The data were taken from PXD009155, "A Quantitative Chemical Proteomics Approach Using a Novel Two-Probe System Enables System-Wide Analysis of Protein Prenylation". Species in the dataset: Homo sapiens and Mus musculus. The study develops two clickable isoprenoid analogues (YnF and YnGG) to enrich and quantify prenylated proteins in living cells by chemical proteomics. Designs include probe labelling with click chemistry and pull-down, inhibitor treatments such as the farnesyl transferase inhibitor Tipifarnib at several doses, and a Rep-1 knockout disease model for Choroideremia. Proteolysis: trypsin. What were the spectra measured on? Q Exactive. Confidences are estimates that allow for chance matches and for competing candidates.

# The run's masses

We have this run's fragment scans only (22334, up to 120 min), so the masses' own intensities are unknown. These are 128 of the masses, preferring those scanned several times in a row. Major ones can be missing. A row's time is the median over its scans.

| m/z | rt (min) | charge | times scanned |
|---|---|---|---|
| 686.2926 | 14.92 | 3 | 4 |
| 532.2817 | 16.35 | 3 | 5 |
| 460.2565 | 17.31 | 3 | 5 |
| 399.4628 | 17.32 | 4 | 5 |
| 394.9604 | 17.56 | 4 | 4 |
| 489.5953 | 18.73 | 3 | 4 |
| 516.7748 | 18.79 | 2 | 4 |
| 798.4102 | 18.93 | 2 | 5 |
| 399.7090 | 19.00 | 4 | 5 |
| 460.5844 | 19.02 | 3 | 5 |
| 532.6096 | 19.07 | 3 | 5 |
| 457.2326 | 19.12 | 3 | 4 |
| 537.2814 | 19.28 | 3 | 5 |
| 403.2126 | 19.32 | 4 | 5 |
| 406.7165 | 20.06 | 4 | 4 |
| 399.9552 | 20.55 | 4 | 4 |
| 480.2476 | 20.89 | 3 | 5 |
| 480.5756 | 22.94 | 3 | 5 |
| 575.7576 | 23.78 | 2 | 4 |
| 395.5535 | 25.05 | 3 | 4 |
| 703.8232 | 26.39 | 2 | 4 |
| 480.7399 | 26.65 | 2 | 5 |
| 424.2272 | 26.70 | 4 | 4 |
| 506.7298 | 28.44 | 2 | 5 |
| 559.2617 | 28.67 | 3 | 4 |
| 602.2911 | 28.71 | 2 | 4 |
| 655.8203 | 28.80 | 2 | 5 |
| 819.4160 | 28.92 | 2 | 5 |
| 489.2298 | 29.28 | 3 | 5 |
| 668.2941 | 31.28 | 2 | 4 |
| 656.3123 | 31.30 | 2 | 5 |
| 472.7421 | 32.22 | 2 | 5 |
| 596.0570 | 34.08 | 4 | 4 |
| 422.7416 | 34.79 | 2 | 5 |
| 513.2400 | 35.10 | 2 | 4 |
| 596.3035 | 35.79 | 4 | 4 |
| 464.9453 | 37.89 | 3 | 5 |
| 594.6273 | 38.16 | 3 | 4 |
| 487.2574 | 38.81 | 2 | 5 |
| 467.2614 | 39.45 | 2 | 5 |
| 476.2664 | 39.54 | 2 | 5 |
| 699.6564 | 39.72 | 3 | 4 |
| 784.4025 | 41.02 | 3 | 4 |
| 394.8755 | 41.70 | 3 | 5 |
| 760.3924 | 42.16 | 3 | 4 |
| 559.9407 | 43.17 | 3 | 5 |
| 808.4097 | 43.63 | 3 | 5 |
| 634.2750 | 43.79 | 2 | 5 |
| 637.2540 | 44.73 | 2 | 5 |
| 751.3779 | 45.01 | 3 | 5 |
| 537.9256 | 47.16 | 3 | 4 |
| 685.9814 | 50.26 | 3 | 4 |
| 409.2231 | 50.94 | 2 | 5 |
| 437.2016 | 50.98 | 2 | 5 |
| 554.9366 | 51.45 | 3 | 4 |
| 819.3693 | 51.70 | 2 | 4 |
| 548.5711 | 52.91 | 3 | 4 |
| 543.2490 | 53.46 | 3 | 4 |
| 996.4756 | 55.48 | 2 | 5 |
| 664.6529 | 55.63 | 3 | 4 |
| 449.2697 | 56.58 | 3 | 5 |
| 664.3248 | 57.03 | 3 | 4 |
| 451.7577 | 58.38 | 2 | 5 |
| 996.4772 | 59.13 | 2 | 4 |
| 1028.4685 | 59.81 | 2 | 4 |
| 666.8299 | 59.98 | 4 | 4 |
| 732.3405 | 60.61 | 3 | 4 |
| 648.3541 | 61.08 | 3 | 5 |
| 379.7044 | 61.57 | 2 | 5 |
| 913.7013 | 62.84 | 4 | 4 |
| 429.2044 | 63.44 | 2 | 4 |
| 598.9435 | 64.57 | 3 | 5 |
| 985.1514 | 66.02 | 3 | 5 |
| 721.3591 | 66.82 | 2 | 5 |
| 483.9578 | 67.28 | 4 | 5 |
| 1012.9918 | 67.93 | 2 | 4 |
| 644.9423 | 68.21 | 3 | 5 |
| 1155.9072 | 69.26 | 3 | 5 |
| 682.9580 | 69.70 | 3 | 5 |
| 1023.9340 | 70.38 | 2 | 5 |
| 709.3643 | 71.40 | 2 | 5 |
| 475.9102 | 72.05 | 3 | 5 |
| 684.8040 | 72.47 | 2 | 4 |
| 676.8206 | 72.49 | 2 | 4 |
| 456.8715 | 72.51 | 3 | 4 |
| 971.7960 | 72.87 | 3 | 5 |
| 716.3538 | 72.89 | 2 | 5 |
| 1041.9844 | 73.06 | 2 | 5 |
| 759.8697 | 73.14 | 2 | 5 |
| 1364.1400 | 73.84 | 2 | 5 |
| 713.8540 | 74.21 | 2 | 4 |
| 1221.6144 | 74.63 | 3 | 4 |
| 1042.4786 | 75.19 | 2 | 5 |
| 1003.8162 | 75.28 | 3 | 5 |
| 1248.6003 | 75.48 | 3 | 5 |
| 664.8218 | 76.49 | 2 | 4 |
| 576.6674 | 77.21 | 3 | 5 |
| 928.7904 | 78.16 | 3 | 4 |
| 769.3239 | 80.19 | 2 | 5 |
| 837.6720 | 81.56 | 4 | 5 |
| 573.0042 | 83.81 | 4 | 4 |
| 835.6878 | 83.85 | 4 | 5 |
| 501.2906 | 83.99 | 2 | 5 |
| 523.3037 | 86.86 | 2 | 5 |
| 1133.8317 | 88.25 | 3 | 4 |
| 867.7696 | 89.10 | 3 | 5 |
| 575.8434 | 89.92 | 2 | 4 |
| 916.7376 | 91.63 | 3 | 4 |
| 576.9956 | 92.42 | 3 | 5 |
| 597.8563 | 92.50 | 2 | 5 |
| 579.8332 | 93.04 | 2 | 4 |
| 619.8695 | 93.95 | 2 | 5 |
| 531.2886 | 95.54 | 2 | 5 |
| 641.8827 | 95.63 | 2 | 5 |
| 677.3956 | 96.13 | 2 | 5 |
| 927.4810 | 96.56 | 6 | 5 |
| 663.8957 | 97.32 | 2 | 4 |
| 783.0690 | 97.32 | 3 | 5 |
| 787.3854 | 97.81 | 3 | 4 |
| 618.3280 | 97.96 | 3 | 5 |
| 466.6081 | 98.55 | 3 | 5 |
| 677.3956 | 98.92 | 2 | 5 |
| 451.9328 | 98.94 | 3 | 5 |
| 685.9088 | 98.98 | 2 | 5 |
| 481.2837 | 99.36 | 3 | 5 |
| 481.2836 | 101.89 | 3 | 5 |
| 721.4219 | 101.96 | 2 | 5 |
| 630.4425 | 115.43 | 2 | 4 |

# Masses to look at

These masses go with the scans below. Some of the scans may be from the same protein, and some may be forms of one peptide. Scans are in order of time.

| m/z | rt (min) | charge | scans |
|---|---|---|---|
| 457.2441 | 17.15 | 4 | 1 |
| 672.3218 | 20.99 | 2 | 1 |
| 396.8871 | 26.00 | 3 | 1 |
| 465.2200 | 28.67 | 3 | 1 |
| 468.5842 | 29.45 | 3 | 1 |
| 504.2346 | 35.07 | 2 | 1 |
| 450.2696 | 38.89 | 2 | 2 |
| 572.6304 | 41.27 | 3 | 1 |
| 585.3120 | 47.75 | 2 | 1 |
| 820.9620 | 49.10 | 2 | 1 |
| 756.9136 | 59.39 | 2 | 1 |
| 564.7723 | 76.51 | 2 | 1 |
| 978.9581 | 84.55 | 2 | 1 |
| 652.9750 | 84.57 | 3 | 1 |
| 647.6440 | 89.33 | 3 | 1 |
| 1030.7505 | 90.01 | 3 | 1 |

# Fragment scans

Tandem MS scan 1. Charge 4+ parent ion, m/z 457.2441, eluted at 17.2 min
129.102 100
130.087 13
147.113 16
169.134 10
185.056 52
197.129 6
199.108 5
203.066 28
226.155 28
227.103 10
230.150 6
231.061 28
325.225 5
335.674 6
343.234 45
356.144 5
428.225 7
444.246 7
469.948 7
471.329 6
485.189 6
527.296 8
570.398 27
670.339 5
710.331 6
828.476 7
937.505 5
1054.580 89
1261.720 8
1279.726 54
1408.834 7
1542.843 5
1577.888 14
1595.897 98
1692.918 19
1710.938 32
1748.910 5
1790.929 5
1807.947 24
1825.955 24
Explained peaks:
y1-H2O	129.102
y1-NH3	130.087
y1	147.113
internal-PV-CO	169.134
internal-PV	197.129
internal-PE-CO	199.108
a2	203.066
internal-KP	226.155
internal-PE	227.103
internal-TK	230.150
b2	231.061
y3-H2O	325.225
y3	343.234
internal-PEE	356.144
y12 3+	469.948
y4	471.329
internal-PEEE	485.189
y5	570.398
y7	828.476
y9	1054.580
y11-H2O	1261.720
y11	1279.726
y14-H2O	1577.888
y14	1595.897
y15-H2O	1692.918
y15	1710.938
precursor	1825.955
Top hit: DDSTKPKPEEEVKPVK
Confidence in the match: secure

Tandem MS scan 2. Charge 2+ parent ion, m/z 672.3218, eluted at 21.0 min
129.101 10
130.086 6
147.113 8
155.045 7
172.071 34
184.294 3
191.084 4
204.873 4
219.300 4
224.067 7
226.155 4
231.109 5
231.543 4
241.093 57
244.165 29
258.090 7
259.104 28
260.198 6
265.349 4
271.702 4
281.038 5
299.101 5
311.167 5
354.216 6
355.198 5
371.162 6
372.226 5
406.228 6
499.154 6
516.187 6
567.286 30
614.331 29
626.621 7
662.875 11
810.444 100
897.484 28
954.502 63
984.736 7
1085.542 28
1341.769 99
Explained peaks:
y1-H2O	129.101
y1-NH3	130.086
y1	147.113
b2-NH3	155.045
b2	172.071
y2-H2O	226.155
a3	231.109
b3-H2O	241.093
y2	244.165
b3	259.104
y3-H2O	354.216
y3-NH3	355.198
y3	372.226
b6-H2O	516.187
internal-PVNQQ	567.286
y5	614.331
y7	810.444
y8	897.484
y9	954.502
y10	1085.542
Top hit: NGSMGSPVNQQPK
Confidence in the match: secure

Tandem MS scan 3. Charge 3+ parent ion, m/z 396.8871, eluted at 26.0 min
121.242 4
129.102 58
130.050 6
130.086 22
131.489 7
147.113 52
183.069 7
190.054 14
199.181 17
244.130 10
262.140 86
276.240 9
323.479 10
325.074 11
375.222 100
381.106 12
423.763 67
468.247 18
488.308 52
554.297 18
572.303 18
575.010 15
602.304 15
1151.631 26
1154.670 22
Explained peaks:
y1-H2O	129.102
y1-NH3	130.086
y1	147.113
y2-H2O	244.130
y2	262.140
y3	375.222
b4-NH3	468.247
y4	488.308
b5-H2O	554.297
b5	572.303
Top hit: KIENSELLDK
Confidence in the match: secure

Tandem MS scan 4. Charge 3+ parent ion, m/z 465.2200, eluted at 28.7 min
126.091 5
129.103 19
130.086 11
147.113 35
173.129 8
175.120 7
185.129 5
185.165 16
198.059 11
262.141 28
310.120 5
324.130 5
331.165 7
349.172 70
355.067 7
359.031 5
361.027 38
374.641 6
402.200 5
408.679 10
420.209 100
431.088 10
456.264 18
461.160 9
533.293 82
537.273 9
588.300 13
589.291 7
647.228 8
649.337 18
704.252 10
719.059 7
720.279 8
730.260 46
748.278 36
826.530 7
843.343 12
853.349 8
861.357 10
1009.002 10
Explained peaks:
y1-H2O	129.103
y1-NH3	130.086
y1	147.113
internal-LA	185.129
y2	262.141
internal-HGE	324.130
y3-H2O	331.165
y3	349.172
b6 2+	374.641
y4-H2O	402.200
y4	420.209
b3	461.160
y5	533.293
b5	647.228
a6	720.279
b6-H2O	730.260
b6	748.278
b7-H2O	843.343
b7	861.357
Top hit: C[Carbamidomethyl]YHGETLLASDK
Confidence in the match: secure

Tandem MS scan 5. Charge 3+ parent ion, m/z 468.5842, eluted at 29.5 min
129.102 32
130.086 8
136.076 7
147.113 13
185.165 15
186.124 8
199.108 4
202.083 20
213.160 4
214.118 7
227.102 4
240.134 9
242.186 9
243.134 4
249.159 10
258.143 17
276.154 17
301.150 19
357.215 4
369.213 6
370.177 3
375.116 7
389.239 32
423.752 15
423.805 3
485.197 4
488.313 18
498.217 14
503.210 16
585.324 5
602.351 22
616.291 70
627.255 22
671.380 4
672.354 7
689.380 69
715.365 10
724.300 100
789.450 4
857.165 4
Explained peaks:
y1-H2O	129.102
y1-NH3	130.086
y1	147.113
internal-VI-CO	185.165
internal-NV-CO	186.124
internal-SN	202.083
internal-VI	213.160
internal-NV	214.118
b2	242.186
internal-IE	243.134
y2-H2O	258.143
y2	276.154
internal-VSN	301.150
b3	357.215
internal-DSGD	375.116
y3	389.239
y4	488.313
y5-NH3	585.324
y5	602.351
b6	616.291
y6-H2O	671.380
y6-NH3	672.354
y6	689.380
b7	715.365
Top hit: LKDSGDVSNVIEK
Confidence in the match: secure

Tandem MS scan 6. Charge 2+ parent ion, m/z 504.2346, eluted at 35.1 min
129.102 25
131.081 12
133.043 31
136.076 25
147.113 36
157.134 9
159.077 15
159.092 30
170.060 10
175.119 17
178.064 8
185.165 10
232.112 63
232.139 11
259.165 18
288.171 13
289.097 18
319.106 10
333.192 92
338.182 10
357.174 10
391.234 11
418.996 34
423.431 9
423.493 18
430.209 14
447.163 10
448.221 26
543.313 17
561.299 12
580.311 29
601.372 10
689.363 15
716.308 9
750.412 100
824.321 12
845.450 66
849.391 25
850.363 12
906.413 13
Explained peaks:
y1-H2O	129.102
a2	131.081
imm(C(cam))	133.043
y1	147.113
b2	159.077
imm(W)	159.092
b3	319.106
y2	333.192
internal-QID	357.174
y3-H2O	430.209
b4	447.163
y3	448.221
y4	561.299
y5	689.363
y6	849.391
y7	906.413
Top hit: TGC[Carbamidomethyl]QIDWK
Confidence in the match: secure

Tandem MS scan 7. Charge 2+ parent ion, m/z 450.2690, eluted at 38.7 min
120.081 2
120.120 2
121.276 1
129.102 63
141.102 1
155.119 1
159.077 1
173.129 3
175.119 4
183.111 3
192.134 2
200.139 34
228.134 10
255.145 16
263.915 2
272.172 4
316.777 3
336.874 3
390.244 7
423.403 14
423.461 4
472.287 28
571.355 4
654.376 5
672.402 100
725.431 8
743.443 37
Explained peaks: nothing assigned
Top hit: no peptide assigned

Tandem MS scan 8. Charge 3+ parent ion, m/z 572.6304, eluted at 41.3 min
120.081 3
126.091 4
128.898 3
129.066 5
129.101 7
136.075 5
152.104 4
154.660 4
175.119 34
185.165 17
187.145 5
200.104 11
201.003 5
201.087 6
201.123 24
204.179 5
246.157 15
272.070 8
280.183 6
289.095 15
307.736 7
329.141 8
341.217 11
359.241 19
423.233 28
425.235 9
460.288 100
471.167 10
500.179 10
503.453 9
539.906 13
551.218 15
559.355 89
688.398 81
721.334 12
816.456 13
Explained peaks:
y1	175.119
a2	185.165
internal-QA	200.104
internal-AE	201.087
internal-VT	201.123
y2	246.157
y5 2+	280.183
internal-QC[Carbamidomethyl]	289.095
b3	341.217
y3	359.241
y4	460.288
y5	559.355
y6	688.398
y7	816.456
Top hit: VIQC[Carbamidomethyl]QAEAQEVTIAR
Confidence in the match: secure

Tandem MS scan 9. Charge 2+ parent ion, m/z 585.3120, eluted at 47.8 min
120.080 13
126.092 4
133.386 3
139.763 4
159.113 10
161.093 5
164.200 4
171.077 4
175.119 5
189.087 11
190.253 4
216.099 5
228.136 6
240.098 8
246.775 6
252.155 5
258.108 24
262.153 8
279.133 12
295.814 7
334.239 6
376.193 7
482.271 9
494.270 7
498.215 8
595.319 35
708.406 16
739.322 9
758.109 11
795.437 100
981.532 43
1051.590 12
Explained peaks:
imm(F)	120.080
a2	161.093
b2-H2O	171.077
y1	175.119
b2	189.087
b3-H2O	258.108
y9-H2O 2+	482.271
y4	494.270
y5	595.319
y6	708.406
y7	795.437
y9	981.532
Top hit: TSSVSLTATFR
Confidence in the match: secure

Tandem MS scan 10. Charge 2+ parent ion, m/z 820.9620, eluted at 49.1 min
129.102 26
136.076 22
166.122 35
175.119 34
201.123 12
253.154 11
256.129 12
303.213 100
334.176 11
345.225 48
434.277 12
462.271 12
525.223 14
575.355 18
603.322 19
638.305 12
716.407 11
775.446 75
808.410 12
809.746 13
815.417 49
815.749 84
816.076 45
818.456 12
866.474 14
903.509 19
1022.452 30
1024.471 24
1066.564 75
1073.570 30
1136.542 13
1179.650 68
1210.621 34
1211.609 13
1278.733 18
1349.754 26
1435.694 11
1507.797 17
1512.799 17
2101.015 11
Explained peaks:
imm(Y)	136.076
y1	175.119
y2	303.213
internal-YAV	334.176
a4	434.277
b4	462.271
b5	575.355
y6	775.446
b7	866.474
y7	903.509
y8	1066.564
y9	1179.650
y11	1349.754
Top hit: KYAVLYQPLFDKR
Confidence in the match: secure

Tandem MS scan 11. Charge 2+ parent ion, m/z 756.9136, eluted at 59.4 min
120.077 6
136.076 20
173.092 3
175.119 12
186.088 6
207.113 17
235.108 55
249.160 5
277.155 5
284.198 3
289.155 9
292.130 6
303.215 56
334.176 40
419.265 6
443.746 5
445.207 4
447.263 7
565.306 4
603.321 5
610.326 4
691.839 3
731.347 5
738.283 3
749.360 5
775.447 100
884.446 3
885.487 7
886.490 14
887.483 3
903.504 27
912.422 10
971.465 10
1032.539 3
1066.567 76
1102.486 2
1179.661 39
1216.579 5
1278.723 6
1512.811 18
Relative to scan 10, this peptide measures about 128.10 Da lighter. The peaks in common include that scan's y1, y2, y6, y7, y8 and y9. Shifted by that mass: that scan's b4 to 334.176 (b3 here), b5 to 447.263 (b4 here).
Explained peaks:
imm(Y)	136.076
y1	175.119
a2	207.113
b2	235.108
internal-LY-CO	249.160
internal-LY	277.155
internal-AVL	284.198
internal-YQ	292.130
y2	303.215
b3	334.176
a4	419.265
y7-NH3 2+	443.746
b4	447.263
y4	565.306
b5	610.326
y6	775.447
y7-H2O	885.487
y7-NH3	886.490
y7	903.504
y8	1066.567
y9	1179.661
y10	1278.723
Top hit: YAVLYQPLFDKR
Confidence in the match: secure

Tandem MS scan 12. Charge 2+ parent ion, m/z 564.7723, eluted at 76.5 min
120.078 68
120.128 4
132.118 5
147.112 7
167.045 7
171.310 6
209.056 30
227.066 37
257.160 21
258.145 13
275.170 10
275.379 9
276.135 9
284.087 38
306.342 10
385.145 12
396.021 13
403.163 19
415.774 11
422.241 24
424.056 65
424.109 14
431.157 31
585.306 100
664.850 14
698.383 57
Explained peaks:
imm(F)	120.078
y1	147.112
b2-H2O	209.056
b2	227.066
y2-H2O	257.160
y2-NH3	258.145
y2	275.170
internal-FQ	276.135
b3	284.087
a4	403.163
y3	422.241
b4	431.157
y4	585.306
y5	698.383
Top hit: EN[Ammonia-loss]GFIYFQK
Confidence in the match: favoured

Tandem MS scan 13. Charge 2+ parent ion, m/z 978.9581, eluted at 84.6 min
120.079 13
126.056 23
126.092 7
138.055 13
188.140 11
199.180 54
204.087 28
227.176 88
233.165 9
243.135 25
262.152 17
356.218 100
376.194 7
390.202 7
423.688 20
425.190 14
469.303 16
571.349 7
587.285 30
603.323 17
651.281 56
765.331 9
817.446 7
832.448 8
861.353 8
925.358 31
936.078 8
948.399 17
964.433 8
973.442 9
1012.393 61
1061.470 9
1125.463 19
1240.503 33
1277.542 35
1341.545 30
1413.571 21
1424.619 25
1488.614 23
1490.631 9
Explained peaks:
imm(F)	120.079
a2	199.180
b2	227.176
internal-LE	243.135
b3	356.218
internal-ELF	390.202
y3	425.190
b4	469.303
y5-CH4SO	587.285
y5	651.281
y6	765.331
b7	832.448
y7	925.358
y8	1012.393
y9-CH4SO	1061.470
y9	1125.463
y10	1240.503
y11	1341.545
y12-CH4SO	1424.619
y12	1488.614
Top hit: LLELFTDLSC[Carbamidomethyl]NPEMM[Oxidation]K
Confidence in the match: uncertain
Next best: LLELFTDLSC[Carbamidomethyl]NPEM[Oxidation]MK, uncertain
The doubt is over which residue is modified.

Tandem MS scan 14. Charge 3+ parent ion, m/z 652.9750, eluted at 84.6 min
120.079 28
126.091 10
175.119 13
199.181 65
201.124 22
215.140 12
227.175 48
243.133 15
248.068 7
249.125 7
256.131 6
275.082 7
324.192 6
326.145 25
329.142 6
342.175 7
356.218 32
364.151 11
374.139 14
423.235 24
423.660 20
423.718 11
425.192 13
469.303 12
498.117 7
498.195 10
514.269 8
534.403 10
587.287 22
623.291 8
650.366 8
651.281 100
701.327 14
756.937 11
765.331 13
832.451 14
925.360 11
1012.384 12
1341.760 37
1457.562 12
Explained peaks:
imm(F)	120.079
a2	199.181
internal-LS	201.124
internal-LE-CO	215.140
b2	227.175
internal-LE	243.133
internal-SC[Carbamidomethyl]	248.068
internal-FT	249.125
internal-C[Carbamidomethyl]N	275.082
y5 2+	326.145
b3	356.218
internal-FTD	364.151
y3	425.192
b4	469.303
y8-NH3 2+	498.195
y5-CH4SO	587.287
y5	651.281
y6-CH4SO	701.327
y6	765.331
b7	832.451
y7	925.360
y8	1012.384
Top hit: LLELFTDLSC[Carbamidomethyl]NPEMM[Oxidation]K
Confidence in the match: uncertain
Next best: LLELFTDLSC[Carbamidomethyl]NPEM[Oxidation]MK, uncertain
The doubt is over which residue is modified.

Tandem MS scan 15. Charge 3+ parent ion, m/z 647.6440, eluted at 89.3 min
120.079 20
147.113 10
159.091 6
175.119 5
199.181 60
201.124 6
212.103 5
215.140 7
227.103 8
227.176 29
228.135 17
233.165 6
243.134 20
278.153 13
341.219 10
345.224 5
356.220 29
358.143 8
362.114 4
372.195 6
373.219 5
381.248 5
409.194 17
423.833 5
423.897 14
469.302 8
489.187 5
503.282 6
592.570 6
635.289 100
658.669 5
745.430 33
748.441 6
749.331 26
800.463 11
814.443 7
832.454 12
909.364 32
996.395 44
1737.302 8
Explained peaks:
imm(F)	120.079
y1	147.113
a2	199.181
internal-LS	201.124
internal-NP	212.103
internal-LE-CO	215.140
internal-PE	227.103
b2	227.176
internal-LE	243.134
y2	278.153
b3	356.220
internal-PEM	358.143
internal-SC[Carbamidomethyl]N	362.114
y3	409.194
b4	469.302
internal-PEMM	489.187
y5	635.289
y6	749.331
b7-H2O	814.443
y7	909.364
y8	996.395
Top hit: LLELFTDLSC[Carbamidomethyl]NPEMMK
Confidence in the match: secure

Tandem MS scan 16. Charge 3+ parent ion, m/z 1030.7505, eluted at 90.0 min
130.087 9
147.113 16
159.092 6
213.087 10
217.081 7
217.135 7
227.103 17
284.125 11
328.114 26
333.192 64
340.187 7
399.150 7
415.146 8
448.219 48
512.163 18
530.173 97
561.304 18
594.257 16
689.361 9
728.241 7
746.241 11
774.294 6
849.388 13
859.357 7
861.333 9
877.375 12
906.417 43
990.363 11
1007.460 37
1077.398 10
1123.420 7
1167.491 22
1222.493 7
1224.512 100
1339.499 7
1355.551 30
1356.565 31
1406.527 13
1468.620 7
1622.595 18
Compared with scan 6, this peptide measures about 2082.78 Da heavier. The peaks in common include scan 6's y1, y2, y3, y4, y5, y6 and y7.
Explained peaks:
y1-NH3	130.087
y1	147.113
imm(W)	159.092
internal-PD	213.087
b2	217.081
internal-EP	227.103
internal-GPE	284.125
internal-PDD	328.114
y2	333.192
internal-PEI	340.187
internal-DGPE	399.150
internal-PDDS	415.146
y3	448.219
internal-PDDSD	530.173
y4	561.304
internal-PFSFD	594.257
y5	689.361
b7-H2O	728.241
b7	746.241
y6	849.388
y7	906.417
b9	990.363
y8	1007.460
b10	1077.398
y9	1167.491
y10	1224.512
b12	1339.499
y11	1355.551
y11 13C	1356.565
y12	1468.620
b15	1622.595
Top hit: SEPDDSDPFSFDGPEIMGC[Carbamidomethyl]TGC[Carbamidomethyl]QIDWK
Confidence in the match: secure

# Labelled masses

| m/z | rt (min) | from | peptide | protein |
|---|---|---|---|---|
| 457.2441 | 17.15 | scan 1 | DDSTKPKPEEEVKPVK | BROX |
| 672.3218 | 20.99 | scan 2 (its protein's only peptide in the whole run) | NGSMGSPVNQQPK | FAM219A (rests on one peptide) |
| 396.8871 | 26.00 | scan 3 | KIENSELLDK | ZC3HAV1 |
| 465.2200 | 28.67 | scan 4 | C[Carbamidomethyl]YHGETLLASDK | BROX |
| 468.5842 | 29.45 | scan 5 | LKDSGDVSNVIEK | RHOBTB3 |
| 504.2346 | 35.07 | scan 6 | TGC[Carbamidomethyl]QIDWK | NAP1L1 |
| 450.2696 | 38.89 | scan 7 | not assigned | - |
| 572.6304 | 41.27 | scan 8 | VIQC[Carbamidomethyl]QAEAQEVTIAR | BROX |
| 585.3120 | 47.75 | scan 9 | TSSVSLTATFR | ZC3HAV1 |
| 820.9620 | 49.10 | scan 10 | KYAVLYQPLFDKR | NAP1L1 |
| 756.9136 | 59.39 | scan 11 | YAVLYQPLFDKR | NAP1L1 |
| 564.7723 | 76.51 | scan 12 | EN[Ammonia-loss]GFIYFQK (uncertain) | BROX, if the peptide is right |
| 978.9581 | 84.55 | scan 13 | LLELFTDLSC[Carbamidomethyl]NPEMM[Oxidation]K (site uncertain) | BROX |
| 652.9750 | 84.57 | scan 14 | LLELFTDLSC[Carbamidomethyl]NPEMM[Oxidation]K (site uncertain) | BROX |
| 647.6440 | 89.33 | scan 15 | LLELFTDLSC[Carbamidomethyl]NPEMMK | BROX |
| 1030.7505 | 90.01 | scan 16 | SEPDDSDPFSFDGPEIMGC[Carbamidomethyl]TGC[Carbamidomethyl]QIDWK | NAP1L1 |

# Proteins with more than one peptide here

- Scans 1, 4, 8, 13, 14 and 15: 4 peptides of BRO1 domain-containing protein BROX (BROX, Q5VW32). These scans cover residues 43-58, 184-198, 255-266 and 381-396 of its 411 residues. Scan 12 may belong here too.
- Scans 3 and 9: 2 peptides of Zinc finger CCCH-type antiviral protein 1 (ZC3HAV1, Q7Z2W4). These scans cover residues 705-715 and 761-770 of its 902 residues.
- Scans 6, 10, 11 and 16: 4 peptides of Nucleosome assembly protein 1-like 1 (NAP1L1, P55209). These scans cover residues 105-117 and 237-263 of its 391 residues.